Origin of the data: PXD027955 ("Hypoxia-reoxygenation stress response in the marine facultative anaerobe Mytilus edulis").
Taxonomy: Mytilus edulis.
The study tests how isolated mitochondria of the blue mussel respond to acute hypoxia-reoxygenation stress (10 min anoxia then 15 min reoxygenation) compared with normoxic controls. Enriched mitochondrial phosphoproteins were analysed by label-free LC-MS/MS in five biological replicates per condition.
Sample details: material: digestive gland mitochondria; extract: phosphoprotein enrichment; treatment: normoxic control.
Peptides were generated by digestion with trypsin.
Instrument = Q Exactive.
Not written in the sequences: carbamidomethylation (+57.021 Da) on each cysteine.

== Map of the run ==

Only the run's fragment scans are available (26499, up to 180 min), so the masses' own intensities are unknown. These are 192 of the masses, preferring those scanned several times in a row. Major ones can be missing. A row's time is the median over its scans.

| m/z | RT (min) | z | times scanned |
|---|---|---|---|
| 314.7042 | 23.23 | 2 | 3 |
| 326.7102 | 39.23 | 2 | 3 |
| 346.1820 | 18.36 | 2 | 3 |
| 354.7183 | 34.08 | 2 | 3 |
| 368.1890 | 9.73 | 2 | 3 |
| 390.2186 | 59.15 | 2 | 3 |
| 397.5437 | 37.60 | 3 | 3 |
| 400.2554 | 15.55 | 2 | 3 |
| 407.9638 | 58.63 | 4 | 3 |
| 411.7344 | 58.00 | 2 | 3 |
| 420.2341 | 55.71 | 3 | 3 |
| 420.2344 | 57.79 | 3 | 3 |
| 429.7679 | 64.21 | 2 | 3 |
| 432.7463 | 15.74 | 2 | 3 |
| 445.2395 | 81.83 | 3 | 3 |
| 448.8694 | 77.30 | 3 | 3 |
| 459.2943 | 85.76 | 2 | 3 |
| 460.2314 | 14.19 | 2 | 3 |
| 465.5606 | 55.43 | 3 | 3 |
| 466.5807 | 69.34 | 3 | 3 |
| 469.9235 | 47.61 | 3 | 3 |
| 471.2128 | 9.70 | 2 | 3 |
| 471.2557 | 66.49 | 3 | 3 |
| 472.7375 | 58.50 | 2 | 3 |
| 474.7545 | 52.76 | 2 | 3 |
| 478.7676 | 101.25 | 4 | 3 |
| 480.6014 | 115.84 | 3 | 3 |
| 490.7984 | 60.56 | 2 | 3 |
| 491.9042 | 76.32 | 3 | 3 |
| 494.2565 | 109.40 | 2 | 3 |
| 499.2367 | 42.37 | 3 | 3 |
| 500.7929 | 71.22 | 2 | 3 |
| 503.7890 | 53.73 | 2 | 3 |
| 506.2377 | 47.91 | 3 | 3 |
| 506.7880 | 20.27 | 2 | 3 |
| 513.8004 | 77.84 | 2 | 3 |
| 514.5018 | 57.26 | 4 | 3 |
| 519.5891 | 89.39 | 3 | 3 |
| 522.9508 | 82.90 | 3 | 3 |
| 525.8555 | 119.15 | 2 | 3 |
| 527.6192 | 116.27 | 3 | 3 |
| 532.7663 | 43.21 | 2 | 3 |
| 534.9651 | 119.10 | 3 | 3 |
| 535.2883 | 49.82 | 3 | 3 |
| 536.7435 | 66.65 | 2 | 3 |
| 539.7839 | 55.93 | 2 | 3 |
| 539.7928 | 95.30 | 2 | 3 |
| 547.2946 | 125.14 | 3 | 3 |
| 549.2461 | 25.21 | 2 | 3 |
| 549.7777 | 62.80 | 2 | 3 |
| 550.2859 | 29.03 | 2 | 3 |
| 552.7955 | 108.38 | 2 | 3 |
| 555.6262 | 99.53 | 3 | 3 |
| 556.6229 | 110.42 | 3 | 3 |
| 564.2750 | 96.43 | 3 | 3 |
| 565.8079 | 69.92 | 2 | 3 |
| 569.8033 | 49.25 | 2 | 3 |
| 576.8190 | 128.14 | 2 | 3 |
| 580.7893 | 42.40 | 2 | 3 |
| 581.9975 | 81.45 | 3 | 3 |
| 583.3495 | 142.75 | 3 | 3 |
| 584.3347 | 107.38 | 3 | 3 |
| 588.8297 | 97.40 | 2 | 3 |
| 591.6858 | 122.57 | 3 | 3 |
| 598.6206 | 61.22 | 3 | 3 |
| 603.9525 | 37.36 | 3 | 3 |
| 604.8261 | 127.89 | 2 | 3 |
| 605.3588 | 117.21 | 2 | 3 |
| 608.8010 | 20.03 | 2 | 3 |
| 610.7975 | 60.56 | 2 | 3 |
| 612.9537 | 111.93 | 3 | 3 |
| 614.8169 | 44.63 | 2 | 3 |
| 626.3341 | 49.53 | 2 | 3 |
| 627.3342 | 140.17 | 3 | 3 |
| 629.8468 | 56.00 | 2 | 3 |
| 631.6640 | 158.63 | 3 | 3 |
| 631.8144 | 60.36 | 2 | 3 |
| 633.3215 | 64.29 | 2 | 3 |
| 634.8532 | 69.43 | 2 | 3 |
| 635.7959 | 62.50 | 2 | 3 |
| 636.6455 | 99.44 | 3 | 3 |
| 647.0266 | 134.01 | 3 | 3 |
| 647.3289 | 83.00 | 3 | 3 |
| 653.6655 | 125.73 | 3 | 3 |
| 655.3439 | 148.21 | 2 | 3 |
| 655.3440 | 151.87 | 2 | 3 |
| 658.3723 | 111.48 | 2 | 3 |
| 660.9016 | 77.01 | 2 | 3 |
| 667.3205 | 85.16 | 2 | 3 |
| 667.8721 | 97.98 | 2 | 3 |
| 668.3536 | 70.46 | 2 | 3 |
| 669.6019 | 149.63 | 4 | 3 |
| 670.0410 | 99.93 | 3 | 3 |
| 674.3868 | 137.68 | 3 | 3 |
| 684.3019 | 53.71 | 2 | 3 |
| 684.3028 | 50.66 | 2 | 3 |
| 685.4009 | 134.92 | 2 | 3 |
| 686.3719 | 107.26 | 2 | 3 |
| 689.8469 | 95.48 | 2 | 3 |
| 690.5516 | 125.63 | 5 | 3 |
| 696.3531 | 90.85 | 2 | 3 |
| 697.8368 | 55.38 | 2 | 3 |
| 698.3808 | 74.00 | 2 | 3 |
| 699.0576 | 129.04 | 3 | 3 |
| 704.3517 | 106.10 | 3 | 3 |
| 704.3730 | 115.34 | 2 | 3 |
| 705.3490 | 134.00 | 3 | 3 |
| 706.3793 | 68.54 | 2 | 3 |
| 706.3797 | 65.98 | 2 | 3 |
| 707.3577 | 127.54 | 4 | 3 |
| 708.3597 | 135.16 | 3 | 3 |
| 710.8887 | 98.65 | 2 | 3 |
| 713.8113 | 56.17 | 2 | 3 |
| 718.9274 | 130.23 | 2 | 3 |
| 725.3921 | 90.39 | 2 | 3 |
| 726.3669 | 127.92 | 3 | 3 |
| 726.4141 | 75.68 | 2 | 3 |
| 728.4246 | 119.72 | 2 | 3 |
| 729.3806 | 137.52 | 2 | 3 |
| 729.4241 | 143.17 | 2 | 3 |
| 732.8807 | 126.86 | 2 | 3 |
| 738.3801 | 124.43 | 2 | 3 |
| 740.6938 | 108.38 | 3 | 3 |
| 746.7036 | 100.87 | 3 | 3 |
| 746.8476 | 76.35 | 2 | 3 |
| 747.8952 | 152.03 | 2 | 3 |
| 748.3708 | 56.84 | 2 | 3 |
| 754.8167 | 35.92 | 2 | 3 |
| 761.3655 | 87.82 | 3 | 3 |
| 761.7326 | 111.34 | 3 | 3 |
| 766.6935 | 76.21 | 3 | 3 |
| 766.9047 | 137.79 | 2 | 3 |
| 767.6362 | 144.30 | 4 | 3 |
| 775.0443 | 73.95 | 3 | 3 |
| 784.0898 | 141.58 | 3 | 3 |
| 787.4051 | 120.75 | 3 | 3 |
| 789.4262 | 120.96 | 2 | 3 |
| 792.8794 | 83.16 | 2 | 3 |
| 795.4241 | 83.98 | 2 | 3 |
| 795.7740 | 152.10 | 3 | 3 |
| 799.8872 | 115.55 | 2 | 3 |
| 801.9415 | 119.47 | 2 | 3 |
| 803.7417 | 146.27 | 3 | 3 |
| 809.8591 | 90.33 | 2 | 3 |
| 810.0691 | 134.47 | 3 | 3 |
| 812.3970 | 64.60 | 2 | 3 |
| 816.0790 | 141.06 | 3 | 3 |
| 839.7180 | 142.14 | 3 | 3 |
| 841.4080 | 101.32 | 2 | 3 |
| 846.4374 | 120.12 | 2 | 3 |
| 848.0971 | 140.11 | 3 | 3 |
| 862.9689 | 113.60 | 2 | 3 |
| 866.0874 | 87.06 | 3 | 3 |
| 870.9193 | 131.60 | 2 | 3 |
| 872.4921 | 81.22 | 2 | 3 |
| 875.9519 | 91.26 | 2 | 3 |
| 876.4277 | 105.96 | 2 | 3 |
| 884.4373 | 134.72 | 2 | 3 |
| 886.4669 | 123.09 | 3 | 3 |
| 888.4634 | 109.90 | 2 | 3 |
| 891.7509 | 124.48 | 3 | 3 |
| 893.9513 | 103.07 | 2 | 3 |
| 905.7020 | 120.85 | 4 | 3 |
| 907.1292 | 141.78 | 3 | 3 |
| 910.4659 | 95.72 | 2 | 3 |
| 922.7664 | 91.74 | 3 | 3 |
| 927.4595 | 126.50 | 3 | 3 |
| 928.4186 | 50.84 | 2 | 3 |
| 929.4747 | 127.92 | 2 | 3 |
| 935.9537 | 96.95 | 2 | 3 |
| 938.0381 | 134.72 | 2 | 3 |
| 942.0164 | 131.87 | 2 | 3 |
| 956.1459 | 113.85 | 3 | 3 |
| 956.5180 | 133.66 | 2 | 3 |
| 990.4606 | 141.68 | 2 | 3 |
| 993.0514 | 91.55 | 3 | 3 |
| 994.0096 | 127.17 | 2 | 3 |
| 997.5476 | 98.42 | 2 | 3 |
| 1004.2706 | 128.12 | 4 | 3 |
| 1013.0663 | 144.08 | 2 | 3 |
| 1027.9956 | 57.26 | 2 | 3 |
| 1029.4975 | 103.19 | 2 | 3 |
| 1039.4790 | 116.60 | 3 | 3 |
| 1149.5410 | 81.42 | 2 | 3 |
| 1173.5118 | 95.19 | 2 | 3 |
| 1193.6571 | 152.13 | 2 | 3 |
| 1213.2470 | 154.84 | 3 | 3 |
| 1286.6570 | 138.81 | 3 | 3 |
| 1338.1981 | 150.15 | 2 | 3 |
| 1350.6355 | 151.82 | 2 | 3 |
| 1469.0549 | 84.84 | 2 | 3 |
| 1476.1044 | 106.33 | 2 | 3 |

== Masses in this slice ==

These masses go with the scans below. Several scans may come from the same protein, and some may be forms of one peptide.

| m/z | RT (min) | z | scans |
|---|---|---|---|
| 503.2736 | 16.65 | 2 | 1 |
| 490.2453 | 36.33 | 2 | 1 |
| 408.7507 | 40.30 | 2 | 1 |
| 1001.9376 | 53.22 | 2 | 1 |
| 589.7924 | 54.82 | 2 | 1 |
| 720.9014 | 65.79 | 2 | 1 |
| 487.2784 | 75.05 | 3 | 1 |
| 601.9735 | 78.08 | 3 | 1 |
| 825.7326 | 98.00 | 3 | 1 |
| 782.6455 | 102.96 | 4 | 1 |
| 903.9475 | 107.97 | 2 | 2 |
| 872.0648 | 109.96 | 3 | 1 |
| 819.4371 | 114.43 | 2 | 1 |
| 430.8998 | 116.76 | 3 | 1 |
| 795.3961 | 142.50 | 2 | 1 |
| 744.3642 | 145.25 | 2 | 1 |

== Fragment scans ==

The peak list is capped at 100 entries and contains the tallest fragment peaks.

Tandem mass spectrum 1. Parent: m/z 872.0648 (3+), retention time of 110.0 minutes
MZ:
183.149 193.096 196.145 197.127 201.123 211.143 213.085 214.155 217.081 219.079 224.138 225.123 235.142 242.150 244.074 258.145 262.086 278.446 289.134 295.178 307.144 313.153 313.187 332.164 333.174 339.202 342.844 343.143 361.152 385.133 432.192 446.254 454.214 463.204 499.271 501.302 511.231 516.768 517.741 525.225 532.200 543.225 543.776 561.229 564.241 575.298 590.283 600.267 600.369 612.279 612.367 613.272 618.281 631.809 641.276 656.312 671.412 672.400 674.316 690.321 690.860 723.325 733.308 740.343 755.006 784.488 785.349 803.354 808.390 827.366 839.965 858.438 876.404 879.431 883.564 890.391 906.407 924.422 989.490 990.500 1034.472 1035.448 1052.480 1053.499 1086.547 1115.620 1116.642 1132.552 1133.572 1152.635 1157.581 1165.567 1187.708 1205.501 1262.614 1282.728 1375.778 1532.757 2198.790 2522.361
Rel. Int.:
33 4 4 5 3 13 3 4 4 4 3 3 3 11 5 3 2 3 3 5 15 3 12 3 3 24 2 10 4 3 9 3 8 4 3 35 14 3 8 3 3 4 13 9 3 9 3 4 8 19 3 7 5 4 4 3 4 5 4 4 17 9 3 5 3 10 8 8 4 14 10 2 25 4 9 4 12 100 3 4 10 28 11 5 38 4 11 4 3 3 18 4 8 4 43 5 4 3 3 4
Assignment: CTVAELESEEGFPIQPSQTGFCK
Confidence: 0.99
Fragment matches:
* 183.149 = internal PI-CO
* 201.123 = internal TV
* 211.143 = internal PI
* 214.155 = internal IQ-CO
* 217.081 = internal ES
* 242.150 = internal IQ
* 244.074 = b(2)-H2O
* 262.086 = b(2)
* 289.134 = y(2)-H2O
* 307.144 = y(2)
* 339.202 = internal PIQ
* 343.143 = b(3)-H2O
* 361.152 = b(3)
* 432.192 = b(4)
* 454.214 = y(3)
* 511.231 = y(4)
* 517.741 = y(9)-H2O 2+
* 543.225 = b(5)-H2O
* 561.229 = b(5)
* 612.279 = y(5)
* 631.809 = y(11) 2+
* 656.312 = b(6)-H2O
* 674.316 = b(6)
* 723.325 = y(6)-NH3
* 740.343 = y(6)
* 785.349 = b(7)-H2O
* 803.354 = b(7)
* 827.366 = y(7)
* 890.391 = b(8)
* 906.407 = y(16) 2+
* 924.422 = y(8)
* 1034.472 = y(9)-H2O
* 1035.448 = y(9)-NH3
* 1052.480 = y(9)
* 1165.567 = y(10)
* 1205.501 = b(11)
* 1262.614 = y(11)

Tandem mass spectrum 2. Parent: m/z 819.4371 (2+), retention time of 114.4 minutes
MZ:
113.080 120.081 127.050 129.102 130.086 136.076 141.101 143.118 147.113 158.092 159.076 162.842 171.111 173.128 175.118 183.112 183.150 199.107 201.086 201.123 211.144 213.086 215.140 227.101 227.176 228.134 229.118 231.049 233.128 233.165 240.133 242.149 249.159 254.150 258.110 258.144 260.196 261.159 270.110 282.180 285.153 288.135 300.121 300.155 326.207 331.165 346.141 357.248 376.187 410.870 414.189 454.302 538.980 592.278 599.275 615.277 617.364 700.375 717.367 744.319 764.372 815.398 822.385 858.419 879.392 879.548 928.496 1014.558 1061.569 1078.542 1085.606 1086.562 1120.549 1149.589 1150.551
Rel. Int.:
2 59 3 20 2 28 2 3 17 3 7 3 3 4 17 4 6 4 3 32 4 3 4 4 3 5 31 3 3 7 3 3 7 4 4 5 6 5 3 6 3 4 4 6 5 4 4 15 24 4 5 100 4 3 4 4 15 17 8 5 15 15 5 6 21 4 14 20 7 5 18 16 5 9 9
Assignment: DLFLASM[Oxidation]QVYPPIK
Confidence: 0.99
Fragment matches:
* 120.081 = imm(F)
* 129.102 = y(1)-H2O
* 130.086 = y(1)-NH3
* 136.076 = imm(Y)
* 147.113 = y(1)
* 159.076 = internal AS
* 183.150 = internal PI-CO
* 201.123 = a(2)
* 211.144 = internal PI
* 228.134 = internal QV
* 229.118 = b(2)
* 233.165 = internal LF-CO
* 260.196 = y(2)
* 261.159 = internal LF
* 357.248 = y(3)
* 376.187 = b(3)
* 454.302 = y(4)
* 617.364 = y(5)
* 1014.558 = y(9)-CH4SO
* 1149.589 = y(10)

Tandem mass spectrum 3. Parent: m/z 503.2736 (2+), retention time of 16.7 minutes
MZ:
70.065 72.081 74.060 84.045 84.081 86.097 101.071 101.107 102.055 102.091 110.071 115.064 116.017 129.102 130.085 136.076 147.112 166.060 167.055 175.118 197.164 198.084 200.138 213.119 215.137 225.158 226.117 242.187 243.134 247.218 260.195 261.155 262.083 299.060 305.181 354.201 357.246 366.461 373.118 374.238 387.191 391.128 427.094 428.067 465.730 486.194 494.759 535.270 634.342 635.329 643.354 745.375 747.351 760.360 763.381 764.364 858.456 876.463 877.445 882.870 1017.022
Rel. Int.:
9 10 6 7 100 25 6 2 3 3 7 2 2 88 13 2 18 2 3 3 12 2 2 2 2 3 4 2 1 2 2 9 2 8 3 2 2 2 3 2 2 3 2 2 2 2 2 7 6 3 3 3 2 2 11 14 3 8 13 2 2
Assignment: KIETCINK
Confidence: 0.99
Fragment matches:
* 74.060 = imm(T)
* 84.045 = imm(E-H2O)
* 84.081 = imm(K-NH3)
* 86.097 = imm(L/I)
* 101.107 = a(1)
* 102.055 = imm(E)
* 129.102 = y(1)-H2O
* 130.085 = y(1)-NH3
* 147.112 = y(1)
* 225.158 = b(2)-NH3
* 242.187 = b(2)
* 261.155 = y(2)
* 354.201 = b(3)-NH3
* 373.118 = internal ETC-H2O
* 374.238 = y(3)
* 391.128 = internal ETC
* 494.759 = parent-NH3 2+
* 635.329 = y(5)
* 764.364 = y(6)
* 877.445 = y(7)

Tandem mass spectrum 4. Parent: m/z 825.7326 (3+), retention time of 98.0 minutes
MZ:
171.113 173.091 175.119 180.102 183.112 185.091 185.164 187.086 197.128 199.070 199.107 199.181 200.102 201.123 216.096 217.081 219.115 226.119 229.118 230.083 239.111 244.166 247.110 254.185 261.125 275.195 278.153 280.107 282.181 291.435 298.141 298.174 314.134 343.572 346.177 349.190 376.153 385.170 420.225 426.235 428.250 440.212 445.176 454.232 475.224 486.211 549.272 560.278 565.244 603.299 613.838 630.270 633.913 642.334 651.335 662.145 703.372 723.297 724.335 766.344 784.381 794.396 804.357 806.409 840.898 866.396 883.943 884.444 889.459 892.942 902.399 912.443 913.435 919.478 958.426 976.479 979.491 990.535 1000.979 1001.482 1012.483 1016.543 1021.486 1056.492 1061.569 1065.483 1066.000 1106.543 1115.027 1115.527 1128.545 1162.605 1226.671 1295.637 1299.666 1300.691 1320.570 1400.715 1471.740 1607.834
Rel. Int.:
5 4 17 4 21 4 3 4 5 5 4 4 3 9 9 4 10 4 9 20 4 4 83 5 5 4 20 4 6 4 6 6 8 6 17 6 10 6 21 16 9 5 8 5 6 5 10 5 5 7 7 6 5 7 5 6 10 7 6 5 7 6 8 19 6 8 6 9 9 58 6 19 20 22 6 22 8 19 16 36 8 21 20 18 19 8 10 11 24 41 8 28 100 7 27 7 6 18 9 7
Assignment: VM[Oxidation]VESEPTDATHTAALSAVEAAMK
Confidence: 0.99
Fragment matches:
* 183.112 = b(2)-CH4SO
* 219.115 = a(2)
* 247.110 = b(2)
* 261.125 = y(2)-NH3
* 278.153 = y(2)
* 282.181 = b(3)-CH4SO
* 314.134 = internal SEP
* 346.177 = b(3)
* 349.190 = y(3)
* 376.153 = internal M[Oxidation]VE
* 385.170 = internal PTDA
* 420.225 = y(4)
* 475.224 = b(4)
* 549.272 = y(5)
* 806.409 = y(8)
* 883.943 = y(18)-H2O 2+
* 884.444 = y(18)-NH3 2+
* 892.942 = y(18) 2+
* 919.478 = y(9)
* 990.535 = y(10)
* 1000.979 = y(20) 2+
* 1001.482 = y(20) 2+ iso1
* 1056.492 = y(21)-H2O 2+
* 1061.569 = y(11)
* 1106.543 = y(22)-NH3 2+
* 1115.027 = y(22) 2+
* 1115.527 = y(22) 2+ iso1
* 1162.605 = y(12)
* 1299.666 = y(13)
* 1400.715 = y(14)
* 1471.740 = y(15)

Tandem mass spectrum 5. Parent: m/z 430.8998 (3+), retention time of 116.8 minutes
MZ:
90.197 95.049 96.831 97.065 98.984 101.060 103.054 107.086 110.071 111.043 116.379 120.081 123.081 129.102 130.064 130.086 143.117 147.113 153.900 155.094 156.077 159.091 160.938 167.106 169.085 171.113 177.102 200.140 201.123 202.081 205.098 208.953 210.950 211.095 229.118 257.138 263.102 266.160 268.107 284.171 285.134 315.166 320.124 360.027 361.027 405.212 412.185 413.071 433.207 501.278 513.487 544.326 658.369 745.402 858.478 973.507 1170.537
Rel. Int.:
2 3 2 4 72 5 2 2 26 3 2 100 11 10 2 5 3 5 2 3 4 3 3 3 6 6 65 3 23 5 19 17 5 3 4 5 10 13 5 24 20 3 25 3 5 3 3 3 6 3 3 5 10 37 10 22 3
Assignment: IGFDISNIFHK
Confidence: 0.99
Fragment matches:
* 110.071 = imm(H)
* 120.081 = imm(F)
* 129.102 = y(1)-H2O
* 130.086 = y(1)-NH3
* 143.117 = a(2)
* 147.113 = y(1)
* 171.113 = b(2)
* 266.160 = y(2)-H2O
* 284.171 = y(2)
* 315.166 = internal ISN
* 320.124 = internal GFD
* 405.212 = a(4)
* 433.207 = b(4)
* 544.326 = y(4)
* 658.369 = y(5)
* 745.402 = y(6)
* 858.478 = y(7)
* 973.507 = y(8)

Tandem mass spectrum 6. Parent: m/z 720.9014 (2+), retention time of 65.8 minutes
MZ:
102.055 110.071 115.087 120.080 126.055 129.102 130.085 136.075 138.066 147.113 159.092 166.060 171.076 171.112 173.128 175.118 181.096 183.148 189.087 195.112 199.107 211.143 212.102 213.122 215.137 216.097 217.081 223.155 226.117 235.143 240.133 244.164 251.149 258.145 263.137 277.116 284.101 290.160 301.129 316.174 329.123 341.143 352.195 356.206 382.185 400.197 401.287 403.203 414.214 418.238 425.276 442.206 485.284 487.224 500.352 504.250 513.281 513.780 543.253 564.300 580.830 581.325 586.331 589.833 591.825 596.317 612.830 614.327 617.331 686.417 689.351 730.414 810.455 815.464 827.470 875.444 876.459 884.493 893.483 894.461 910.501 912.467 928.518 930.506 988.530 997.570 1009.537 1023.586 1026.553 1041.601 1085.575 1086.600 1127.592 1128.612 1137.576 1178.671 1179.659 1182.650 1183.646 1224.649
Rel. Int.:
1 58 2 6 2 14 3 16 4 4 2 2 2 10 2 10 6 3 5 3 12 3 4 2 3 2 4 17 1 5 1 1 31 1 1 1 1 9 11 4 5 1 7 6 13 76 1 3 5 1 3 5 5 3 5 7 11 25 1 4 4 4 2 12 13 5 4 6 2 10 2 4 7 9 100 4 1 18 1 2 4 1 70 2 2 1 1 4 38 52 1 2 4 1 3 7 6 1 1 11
Assignment: VYHLTPLLTNNR
Confidence: 0.99
Fragment matches:
* 110.071 = imm(H)
* 136.075 = imm(Y)
* 171.112 = internal TP-CO
* 175.118 = y(1)
* 181.096 = internal TP-H2O
* 183.148 = internal PL-CO
* 199.107 = internal TP
* 211.143 = internal PL
* 215.137 = internal LT
* 216.097 = internal TN
* 223.155 = internal HL-CO
* 235.143 = a(2)
* 251.149 = internal HL
* 263.137 = b(2)
* 301.129 = internal YH
* 352.195 = internal HLT
* 382.185 = b(3)-H2O
* 400.197 = b(3)
* 403.203 = y(3)
* 414.214 = internal YHL
* 425.276 = internal LTPL
* 485.284 = a(4)
* 487.224 = y(4)-NH3
* 504.250 = y(4)
* 513.281 = b(4)
* 580.830 = y(10)-H2O 2+
* 581.325 = y(10)-NH3 2+
* 586.331 = a(5)
* 589.833 = y(10) 2+
* 596.317 = b(5)-H2O
* 614.327 = b(5)
* 617.331 = y(5)
* 730.414 = y(6)
* 827.470 = y(7)
* 910.501 = y(8)-H2O
* 928.518 = y(8)
* 1023.586 = y(9)-H2O
* 1041.601 = y(9)

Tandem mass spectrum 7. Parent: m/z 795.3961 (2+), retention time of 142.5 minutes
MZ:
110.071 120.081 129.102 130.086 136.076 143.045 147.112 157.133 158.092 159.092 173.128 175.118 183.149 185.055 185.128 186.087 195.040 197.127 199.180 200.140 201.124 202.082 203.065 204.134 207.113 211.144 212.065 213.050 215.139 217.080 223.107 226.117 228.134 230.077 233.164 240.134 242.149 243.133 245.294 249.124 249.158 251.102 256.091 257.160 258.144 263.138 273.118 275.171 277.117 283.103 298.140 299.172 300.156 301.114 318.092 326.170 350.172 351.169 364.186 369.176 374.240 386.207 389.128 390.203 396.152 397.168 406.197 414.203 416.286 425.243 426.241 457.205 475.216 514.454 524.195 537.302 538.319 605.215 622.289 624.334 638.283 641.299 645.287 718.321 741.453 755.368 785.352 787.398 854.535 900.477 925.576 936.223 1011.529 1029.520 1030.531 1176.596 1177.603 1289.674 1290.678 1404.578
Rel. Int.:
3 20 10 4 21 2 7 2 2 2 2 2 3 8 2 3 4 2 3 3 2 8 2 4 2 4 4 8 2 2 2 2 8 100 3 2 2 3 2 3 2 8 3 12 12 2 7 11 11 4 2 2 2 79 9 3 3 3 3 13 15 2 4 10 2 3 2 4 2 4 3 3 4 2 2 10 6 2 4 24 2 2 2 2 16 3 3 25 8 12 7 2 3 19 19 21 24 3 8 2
Assignment: DNALFELYSYVQK
Confidence: 0.99
Fragment matches:
* 120.081 = imm(F)
* 129.102 = y(1)-H2O
* 130.086 = y(1)-NH3
* 136.076 = imm(Y)
* 147.112 = y(1)
* 157.133 = internal AL-CO
* 158.092 = internal NA-CO
* 185.128 = internal AL
* 186.087 = internal NA
* 200.140 = internal VQ-CO
* 202.082 = a(2)
* 212.065 = b(2)-H2O
* 213.050 = b(2)-NH3
* 215.139 = internal EL-CO
* 223.107 = internal YS-CO
* 228.134 = internal VQ
* 230.077 = b(2)
* 243.133 = internal EL
* 249.124 = internal FE-CO
* 251.102 = internal YS
* 257.160 = y(2)-H2O
* 258.144 = y(2)-NH3
* 263.138 = internal YV
* 273.118 = a(3)
* 275.171 = y(2)
* 277.117 = internal FE
* 283.103 = b(3)-H2O
* 299.172 = internal NAL
* 301.114 = b(3)
* 350.172 = internal SYV
* 364.186 = internal LYS
* 374.240 = y(3)
* 390.203 = internal LFE
* 397.168 = b(4)-NH3
* 406.197 = internal ELY
* 537.302 = y(4)
* 624.334 = y(5)
* 787.398 = y(6)
* 900.477 = y(7)
* 1029.520 = y(8)
* 1030.531 = y(8) iso1
* 1176.596 = y(9)
* 1177.603 = y(9) iso1
* 1289.674 = y(10)

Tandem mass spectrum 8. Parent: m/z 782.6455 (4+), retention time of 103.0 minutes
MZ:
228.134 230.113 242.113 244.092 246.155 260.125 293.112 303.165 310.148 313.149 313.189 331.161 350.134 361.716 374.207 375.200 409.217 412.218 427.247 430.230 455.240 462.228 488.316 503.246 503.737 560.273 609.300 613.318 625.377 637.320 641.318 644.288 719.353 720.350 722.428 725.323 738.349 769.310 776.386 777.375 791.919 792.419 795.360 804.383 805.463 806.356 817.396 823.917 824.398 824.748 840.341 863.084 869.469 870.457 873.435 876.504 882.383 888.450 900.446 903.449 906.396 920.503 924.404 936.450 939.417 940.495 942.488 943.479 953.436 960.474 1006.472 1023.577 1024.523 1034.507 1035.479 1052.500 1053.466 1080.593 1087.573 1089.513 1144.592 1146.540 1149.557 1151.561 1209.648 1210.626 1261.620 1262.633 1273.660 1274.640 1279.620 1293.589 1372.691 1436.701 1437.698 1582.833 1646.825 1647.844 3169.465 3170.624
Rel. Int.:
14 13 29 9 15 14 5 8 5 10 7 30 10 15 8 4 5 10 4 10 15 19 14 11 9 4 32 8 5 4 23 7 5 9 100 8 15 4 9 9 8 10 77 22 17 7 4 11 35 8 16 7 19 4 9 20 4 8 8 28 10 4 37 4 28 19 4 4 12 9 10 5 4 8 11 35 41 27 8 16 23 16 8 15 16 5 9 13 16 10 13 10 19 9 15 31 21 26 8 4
Assignment: TTGAVLDSGDGVTHAVPIYEGFAM[Oxidation]PHSIIR
Confidence: 0.90
Fragment matches:
* 228.134 = internal GAV
* 230.113 = internal TGA
* 242.113 = b(3)-H2O
* 260.125 = b(3)
* 303.165 = a(4)
* 310.148 = internal THA
* 313.149 = b(4)-H2O
* 313.189 = y(5) 2+
* 331.161 = b(4)
* 350.134 = internal YEG
* 361.716 = y(6) 2+
* 374.207 = internal PIY
* 409.217 = internal VTHA
* 412.218 = b(5)-H2O
* 430.230 = b(5)
* 488.316 = y(4)
* 503.246 = internal PIYE
* 560.273 = internal PIYEG
* 625.377 = y(5)
* 637.320 = y(11) 2+
* 722.428 = y(6)
* 791.919 = y(14)-CH4SO 2+
* 792.419 = y(14)-CH4SO 2+ iso1
* 805.463 = y(7)-CH4SO
* 823.917 = y(14) 2+
* 869.469 = y(7)
* 876.504 = y(8)-CH4SO
* 900.446 = y(16)-NH3 2+
* 940.495 = y(8)
* 1023.577 = y(9)-CH4SO
* 1080.593 = y(10)-CH4SO
* 1087.573 = y(9)
* 1144.592 = y(10)
* 1273.660 = y(11)
* 1293.589 = b(14)-H2O
* 1372.691 = y(12)-CH4SO
* 1436.701 = y(12)
* 1437.698 = y(12) iso1
* 1582.833 = y(14)-CH4SO
* 1646.825 = y(14)
Likely interfering peptide: AFVHWYVGEGM[Oxidation]EEGEFSEAR, charge 3, m/z 782.68; its peaks: y(2) 246.155, y(3) 375.200, b(4) 455.240, y(4) 462.228, y(5) 609.300, b(5) 641.318, y(7) 795.360, b(6) 804.383, b(7) 903.449, y(8) 924.404, b(8) 960.474, b(9) 1089.513, b(10) 1146.540

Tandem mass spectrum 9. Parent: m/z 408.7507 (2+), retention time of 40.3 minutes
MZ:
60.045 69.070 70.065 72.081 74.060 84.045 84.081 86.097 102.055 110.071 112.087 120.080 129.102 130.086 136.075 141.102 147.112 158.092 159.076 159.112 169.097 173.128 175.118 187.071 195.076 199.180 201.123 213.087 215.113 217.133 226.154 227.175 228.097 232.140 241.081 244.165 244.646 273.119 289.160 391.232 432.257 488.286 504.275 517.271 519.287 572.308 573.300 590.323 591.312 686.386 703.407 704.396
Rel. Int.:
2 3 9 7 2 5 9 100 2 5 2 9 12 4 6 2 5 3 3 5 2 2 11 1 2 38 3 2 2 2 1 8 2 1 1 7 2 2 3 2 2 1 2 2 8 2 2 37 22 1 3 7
Assignment: LIASSIGR
Confidence: 0.99
Fragment matches:
* 60.045 = imm(S)
* 86.097 = imm(L/I)
* 112.087 = imm(R-NH3)
* 158.092 = y(1)-NH3
* 159.076 = internal AS
* 173.128 = internal SI-CO
* 175.118 = y(1)
* 199.180 = a(2)
* 201.123 = internal SI
* 215.113 = y(2)-NH3
* 227.175 = b(2)
* 232.140 = y(2)
* 432.257 = y(4)
* 519.287 = y(5)
* 572.308 = y(6)-H2O
* 573.300 = y(6)-NH3
* 590.323 = y(6)
* 686.386 = y(7)-NH3
* 703.407 = y(7)

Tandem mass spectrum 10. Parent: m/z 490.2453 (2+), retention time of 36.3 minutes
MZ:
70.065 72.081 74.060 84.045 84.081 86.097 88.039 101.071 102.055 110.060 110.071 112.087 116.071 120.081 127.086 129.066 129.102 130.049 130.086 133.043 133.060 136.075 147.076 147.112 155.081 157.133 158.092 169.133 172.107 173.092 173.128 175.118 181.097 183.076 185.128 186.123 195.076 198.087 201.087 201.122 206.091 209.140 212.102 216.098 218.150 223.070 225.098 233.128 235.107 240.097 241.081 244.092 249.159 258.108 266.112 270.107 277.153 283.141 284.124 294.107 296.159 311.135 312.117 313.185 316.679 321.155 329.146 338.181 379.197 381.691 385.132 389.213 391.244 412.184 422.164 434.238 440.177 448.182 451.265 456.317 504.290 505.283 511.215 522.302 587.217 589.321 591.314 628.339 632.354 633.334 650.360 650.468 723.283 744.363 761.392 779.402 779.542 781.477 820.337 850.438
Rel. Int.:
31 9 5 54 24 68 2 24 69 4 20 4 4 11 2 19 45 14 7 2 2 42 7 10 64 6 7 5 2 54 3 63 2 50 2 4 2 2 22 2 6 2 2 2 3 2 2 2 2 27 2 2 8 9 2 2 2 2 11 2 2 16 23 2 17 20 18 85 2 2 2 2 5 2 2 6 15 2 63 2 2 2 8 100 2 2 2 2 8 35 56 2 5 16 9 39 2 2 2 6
Assignment: EAEQALYR
Confidence: 0.99
Fragment matches:
* 84.045 = imm(E-H2O)
* 86.097 = imm(L/I)
* 101.071 = imm(Q)
* 102.055 = a(1)
* 112.087 = imm(R-NH3)
* 136.075 = imm(Y)
* 157.133 = internal AL-CO
* 158.092 = y(1)-NH3
* 173.092 = a(2)
* 175.118 = y(1)
* 183.076 = b(2)-H2O
* 185.128 = internal AL
* 201.087 = b(2)
* 240.097 = internal EQ-H2O
* 249.159 = internal LY-CO
* 258.108 = internal EQ
* 277.153 = internal LY
* 311.135 = internal AEQ-H2O
* 312.117 = b(3)-H2O
* 313.185 = internal QAL
* 321.155 = y(2)-NH3
* 329.146 = internal AEQ
* 338.181 = y(2)
* 381.691 = y(6)-NH3 2+
* 434.238 = y(3)-NH3
* 440.177 = b(4)-H2O
* 451.265 = y(3)
* 504.290 = y(4)-H2O
* 511.215 = b(5)-H2O
* 522.302 = y(4)
* 633.334 = y(5)-NH3
* 650.360 = y(5)
* 761.392 = y(6)-H2O
* 779.402 = y(6)
* 850.438 = y(7)

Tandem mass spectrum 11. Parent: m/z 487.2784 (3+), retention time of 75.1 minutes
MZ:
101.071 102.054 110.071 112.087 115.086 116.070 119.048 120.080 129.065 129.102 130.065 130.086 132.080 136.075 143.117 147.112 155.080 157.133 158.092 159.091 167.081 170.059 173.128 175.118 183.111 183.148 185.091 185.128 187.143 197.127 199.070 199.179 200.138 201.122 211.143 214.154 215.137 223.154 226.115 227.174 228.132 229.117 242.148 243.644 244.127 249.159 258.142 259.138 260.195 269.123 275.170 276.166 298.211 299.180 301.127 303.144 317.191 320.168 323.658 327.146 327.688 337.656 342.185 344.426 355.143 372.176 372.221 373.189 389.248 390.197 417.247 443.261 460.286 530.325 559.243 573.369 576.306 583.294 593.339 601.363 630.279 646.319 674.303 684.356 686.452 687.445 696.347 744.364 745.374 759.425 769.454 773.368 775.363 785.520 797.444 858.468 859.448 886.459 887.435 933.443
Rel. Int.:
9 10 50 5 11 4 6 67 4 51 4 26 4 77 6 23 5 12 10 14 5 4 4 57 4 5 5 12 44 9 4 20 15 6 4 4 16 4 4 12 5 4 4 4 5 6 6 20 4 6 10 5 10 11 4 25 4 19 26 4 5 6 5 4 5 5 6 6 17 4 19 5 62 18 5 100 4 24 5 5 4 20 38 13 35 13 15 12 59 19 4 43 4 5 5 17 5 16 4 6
Assignment: YRPPCVIIAITR isolated at M+1
Confidence: 0.99
Fragment matches:
* 112.087 = imm(R-NH3)
* 136.075 = imm(Y)
* 158.092 = y(1)-NH3
* 175.118 = y(1)
* 259.138 = y(2)-NH3
* 276.166 = y(2)
* 298.211 = internal IIA
* 303.144 = b(2)-NH3
* 320.168 = b(2)
* 337.656 = b(5) 2+
* 355.143 = internal PPC
* 372.221 = y(3)-NH3
* 373.189 = internal CVI
* 389.248 = y(3)
* 443.261 = y(4)-NH3
* 460.286 = y(4)
* 573.369 = y(5)
* 674.303 = b(5)
* 686.452 = y(6)
* 745.374 = a(6)
* 773.368 = b(6)
* 785.520 = y(7)
* 886.459 = b(7)

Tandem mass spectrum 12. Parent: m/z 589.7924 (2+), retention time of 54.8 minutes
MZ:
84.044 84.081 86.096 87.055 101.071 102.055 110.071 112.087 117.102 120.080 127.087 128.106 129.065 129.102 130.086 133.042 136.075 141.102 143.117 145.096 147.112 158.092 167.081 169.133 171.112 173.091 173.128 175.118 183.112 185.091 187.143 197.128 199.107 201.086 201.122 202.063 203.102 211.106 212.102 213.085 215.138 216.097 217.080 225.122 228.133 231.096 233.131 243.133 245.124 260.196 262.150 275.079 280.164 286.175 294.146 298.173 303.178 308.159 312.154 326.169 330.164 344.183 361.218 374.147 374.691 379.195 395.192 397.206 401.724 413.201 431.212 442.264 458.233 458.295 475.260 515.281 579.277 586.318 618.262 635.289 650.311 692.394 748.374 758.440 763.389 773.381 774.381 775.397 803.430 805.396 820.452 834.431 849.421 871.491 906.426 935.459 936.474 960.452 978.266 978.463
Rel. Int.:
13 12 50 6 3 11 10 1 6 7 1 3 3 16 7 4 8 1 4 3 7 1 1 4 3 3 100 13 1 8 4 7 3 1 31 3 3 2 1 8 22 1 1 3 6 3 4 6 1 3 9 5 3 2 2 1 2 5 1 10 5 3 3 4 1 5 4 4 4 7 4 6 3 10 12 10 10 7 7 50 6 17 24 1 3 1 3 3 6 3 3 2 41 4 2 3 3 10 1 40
Assignment: SLQ[Deamidated]TICNVSR
Confidence: 0.99
Fragment matches:
* 86.096 = imm(L/I)
* 87.055 = imm(N)
* 112.087 = imm(R-NH3)
* 133.042 = imm(C(cam))
* 158.092 = y(1)-NH3
* 173.128 = a(2)
* 175.118 = y(1)
* 183.112 = b(2)-H2O
* 187.143 = internal TI-CO
* 197.128 = internal TI-H2O
* 201.122 = b(2)
* 203.102 = internal Q[Deamidated]T-CO
* 213.085 = internal Q[Deamidated]T-H2O
* 215.138 = internal TI
* 231.096 = internal Q[Deamidated]T
* 243.133 = internal LQ[Deamidated]
* 245.124 = y(2)-NH3
* 262.150 = y(2)
* 275.079 = internal CN
* 312.154 = b(3)-H2O
* 330.164 = b(3)
* 361.218 = y(3)
* 374.147 = internal CNV
* 374.691 = y(6) 2+
* 413.201 = b(4)-H2O
* 431.212 = b(4)
* 458.233 = y(4)-NH3
* 475.260 = y(4)
* 618.262 = y(5)-NH3
* 635.289 = y(5)
* 748.374 = y(6)
* 849.421 = y(7)
* 960.452 = y(8)-H2O
* 978.463 = y(8)

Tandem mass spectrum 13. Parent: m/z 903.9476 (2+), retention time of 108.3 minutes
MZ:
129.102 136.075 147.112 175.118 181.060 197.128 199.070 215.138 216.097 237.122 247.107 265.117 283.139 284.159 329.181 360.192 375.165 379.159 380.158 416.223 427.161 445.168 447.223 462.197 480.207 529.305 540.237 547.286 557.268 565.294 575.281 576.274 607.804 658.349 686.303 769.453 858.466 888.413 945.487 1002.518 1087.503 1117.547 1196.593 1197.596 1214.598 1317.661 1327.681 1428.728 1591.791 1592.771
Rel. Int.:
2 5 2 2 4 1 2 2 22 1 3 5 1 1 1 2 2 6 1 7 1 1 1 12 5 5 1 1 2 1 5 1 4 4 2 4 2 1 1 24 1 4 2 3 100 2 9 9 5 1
Assignment: SQYTLPDGSSIELGPSR
Confidence: 0.99
Fragment matches:
* 136.075 = imm(Y)
* 175.118 = y(1)
* 197.128 = internal TL-H2O
* 199.070 = b(2)-NH3
* 215.138 = internal TL
* 216.097 = b(2)
* 237.122 = internal YT-CO
* 247.107 = internal YT-H2O
* 265.117 = internal YT
* 379.159 = b(3)
* 416.223 = y(4)
* 462.197 = b(4)-H2O
* 480.207 = b(4)
* 529.305 = y(5)
* 575.281 = b(5)-H2O
* 607.804 = y(12) 2+
* 658.349 = y(6)
* 858.466 = y(8)
* 1002.518 = y(10)
* 1117.547 = y(11)
* 1196.593 = y(12)-H2O
* 1214.598 = y(12)
* 1327.681 = y(13)
* 1428.728 = y(14)
* 1591.791 = y(15)

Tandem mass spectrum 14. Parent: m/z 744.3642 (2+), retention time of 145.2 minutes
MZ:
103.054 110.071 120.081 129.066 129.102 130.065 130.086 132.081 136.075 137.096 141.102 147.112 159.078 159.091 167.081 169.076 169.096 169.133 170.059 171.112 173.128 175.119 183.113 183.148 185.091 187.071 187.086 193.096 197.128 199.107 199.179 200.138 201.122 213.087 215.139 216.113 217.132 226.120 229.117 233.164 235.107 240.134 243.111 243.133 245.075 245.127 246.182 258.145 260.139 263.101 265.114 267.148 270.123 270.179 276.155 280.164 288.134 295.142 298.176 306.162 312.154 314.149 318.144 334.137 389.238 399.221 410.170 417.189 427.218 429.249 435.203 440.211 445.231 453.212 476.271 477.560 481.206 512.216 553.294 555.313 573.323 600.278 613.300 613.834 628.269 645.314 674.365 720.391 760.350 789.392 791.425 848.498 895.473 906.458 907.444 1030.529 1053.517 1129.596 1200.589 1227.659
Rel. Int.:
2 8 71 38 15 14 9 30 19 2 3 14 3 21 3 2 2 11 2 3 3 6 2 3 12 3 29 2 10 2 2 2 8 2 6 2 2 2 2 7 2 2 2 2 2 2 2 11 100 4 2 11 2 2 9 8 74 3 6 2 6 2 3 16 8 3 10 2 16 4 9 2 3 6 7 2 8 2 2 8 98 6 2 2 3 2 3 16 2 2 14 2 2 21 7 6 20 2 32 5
Assignment: TWFFDAFPSIEK
Confidence: 0.99
Fragment matches:
* 120.081 = imm(F)
* 129.102 = y(1)-H2O
* 130.086 = y(1)-NH3
* 147.112 = y(1)
* 159.078 = internal DA-CO
* 159.091 = imm(W)
* 167.081 = internal PS-H2O
* 173.128 = internal SI-CO
* 183.113 = internal SI-H2O
* 185.091 = internal PS
* 187.071 = internal DA
* 201.122 = internal SI
* 215.139 = internal IE-CO
* 217.132 = internal FP-CO
* 235.107 = internal FD-CO
* 243.133 = internal IE
* 245.127 = internal FP
* 258.145 = y(2)-H2O
* 260.139 = a(2)
* 263.101 = internal FD
* 267.148 = internal FF-CO
* 270.123 = b(2)-H2O
* 276.155 = y(2)
* 280.164 = internal PSI-H2O
* 288.134 = b(2)
* 295.142 = internal FF
* 298.176 = internal PSI
* 334.137 = internal FDA
* 389.238 = y(3)
* 410.170 = internal FFD
* 417.189 = b(3)-H2O
* 427.218 = internal PSIE
* 435.203 = b(3)
* 476.271 = y(4)
* 481.206 = internal FFDA
* 555.313 = y(5)-H2O
* 573.323 = y(5)
* 720.391 = y(6)
* 791.425 = y(7)
* 906.458 = y(8)
* 1053.517 = y(9)
* 1200.589 = y(10)

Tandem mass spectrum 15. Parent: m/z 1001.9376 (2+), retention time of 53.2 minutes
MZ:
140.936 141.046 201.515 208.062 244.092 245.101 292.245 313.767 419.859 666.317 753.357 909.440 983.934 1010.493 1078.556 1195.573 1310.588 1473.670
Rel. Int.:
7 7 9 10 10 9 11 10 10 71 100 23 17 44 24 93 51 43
Assignment: ANEGSAYDGQTGVSPGSSYR
Confidence: 0.90
Fragment matches:
* 244.092 = internal NE
* 666.317 = y(6)
* 753.357 = y(7)
* 909.440 = y(9)
* 1010.493 = y(10)
* 1195.573 = y(12)
* 1310.588 = y(13)
* 1473.670 = y(14)

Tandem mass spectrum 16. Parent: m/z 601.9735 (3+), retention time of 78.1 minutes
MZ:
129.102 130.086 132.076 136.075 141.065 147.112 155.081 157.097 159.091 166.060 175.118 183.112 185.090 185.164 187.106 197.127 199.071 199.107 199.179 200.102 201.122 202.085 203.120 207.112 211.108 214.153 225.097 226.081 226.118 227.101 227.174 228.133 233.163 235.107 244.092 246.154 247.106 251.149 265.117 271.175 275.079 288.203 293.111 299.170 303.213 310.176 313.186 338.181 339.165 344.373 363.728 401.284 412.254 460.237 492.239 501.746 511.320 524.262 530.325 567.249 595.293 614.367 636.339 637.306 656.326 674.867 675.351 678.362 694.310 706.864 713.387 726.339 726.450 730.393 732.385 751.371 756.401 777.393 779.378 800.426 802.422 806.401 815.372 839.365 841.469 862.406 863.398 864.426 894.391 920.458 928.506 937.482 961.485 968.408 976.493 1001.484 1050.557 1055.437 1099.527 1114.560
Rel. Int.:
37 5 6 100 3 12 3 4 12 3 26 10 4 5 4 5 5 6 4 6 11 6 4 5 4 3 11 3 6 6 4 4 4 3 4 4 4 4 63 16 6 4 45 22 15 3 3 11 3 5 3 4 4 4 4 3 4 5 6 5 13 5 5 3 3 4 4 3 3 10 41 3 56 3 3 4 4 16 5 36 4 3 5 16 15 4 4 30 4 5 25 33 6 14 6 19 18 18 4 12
Assignment: YEVGAAVLHSPLTSGM[Oxidation]R
Confidence: 0.99
Fragment matches:
* 136.075 = imm(Y)
* 175.118 = y(1)
* 200.102 = internal GAA
* 225.097 = y(4)-NH3 2+
* 228.133 = internal VGA
* 265.117 = a(2)
* 293.111 = b(2)
* 299.170 = internal VGAA
* 338.181 = internal LHS
* 492.239 = y(9)-H2O 2+
* 567.249 = y(5)
* 674.867 = y(14)-CH4SO 2+
* 678.362 = y(13) 2+
* 706.864 = y(14) 2+
* 713.387 = y(7)-CH4SO
* 756.401 = y(15) 2+
* 777.393 = y(7)
* 800.426 = y(8)-CH4SO
* 806.401 = b(16)-H2O 2+
* 864.426 = y(8)
* 937.482 = y(9)-CH4SO
* 1001.484 = y(9)
* 1050.557 = y(10)-CH4SO
* 1114.560 = y(10)

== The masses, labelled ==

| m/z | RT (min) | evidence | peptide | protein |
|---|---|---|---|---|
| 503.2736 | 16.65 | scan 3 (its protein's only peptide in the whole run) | KIETCINK | Poly [ADP-ribose] polymerase (A0A8S3U710) (rests on one peptide) |
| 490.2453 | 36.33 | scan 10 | EAEQALYR | Pyruvate kinase (A0A8S3VRA1) |
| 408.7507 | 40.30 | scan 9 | LIASSIGR | PREB (A0A8S3QFF7) |
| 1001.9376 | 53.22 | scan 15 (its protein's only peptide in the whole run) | ANEGSAYDGQTGVSPGSSYR | DNA-directed DNA polymerase X domain-containing protein (A0A8S3RFV6) (rests on one peptide) |
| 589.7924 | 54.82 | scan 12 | SLQ[Deamidated]TICNVSR | Pyruvate kinase (A0A8S3VRA1) |
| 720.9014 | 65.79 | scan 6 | VYHLTPLLTNNR | ARRB (A0A8S3SSM3) |
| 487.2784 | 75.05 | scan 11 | YRPPCVIIAITR isolated at M+1 | Pyruvate kinase (A0A8S3VRA1) |
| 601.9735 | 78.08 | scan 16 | YEVGAAVLHSPLTSGM[Oxidation]R | Protein ABHD13 (A0A8S3U7F4) |
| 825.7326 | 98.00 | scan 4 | VM[Oxidation]VESEPTDATHTAALSAVEAAMK | Pyruvate kinase (A0A8S3VRA1) |
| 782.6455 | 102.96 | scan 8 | TTGAVLDSGDGVTHAVPIYEGFAM[Oxidation]PHSIIR | ACTR1 (A0A8S3Q404) |
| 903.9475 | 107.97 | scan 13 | SQYTLPDGSSIELGPSR | ACTR1 (A0A8S3Q404) |
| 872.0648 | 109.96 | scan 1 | CTVAELESEEGFPIQPSQTGFCK | ARRB (A0A8S3SSM3) |
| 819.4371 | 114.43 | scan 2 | DLFLASM[Oxidation]QVYPPIK | ARRB (A0A8S3SSM3) |
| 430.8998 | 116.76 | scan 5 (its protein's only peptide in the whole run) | IGFDISNIFHK | CYP49A (A0A8S3Q343) (rests on one peptide) |
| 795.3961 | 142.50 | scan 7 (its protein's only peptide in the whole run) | DNALFELYSYVQK | PLXNA (A0A8S3Q238) (rests on one peptide) |
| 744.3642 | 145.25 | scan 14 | TWFFDAFPSIEK | Protein ABHD13 (A0A8S3U7F4) |

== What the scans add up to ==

- Scans 1, 2 and 6: 3 peptides of ARRB (MEDL_37092, A0A8S3SSM3). These scans cover residues 90-103 and 263-297 of its 425 residues.
- Scans 4, 10, 11 and 12: 4 peptides of Pyruvate kinase (MEDL_68275, A0A8S3VRA1). These scans cover residues 359-376, 385-408 and 430-441 of its 548 residues.
- Scans 8 and 13: 2 peptides of ACTR1 (MEDL_5321, A0A8S3Q404). These scans cover residues 154-183 and 240-256 of its 372 residues.
- Scans 14 and 16: 2 peptides of Protein ABHD13 (MEDL_51481, A0A8S3U7F4). These scans cover residues 183-199 and 208-219 of its 288 residues.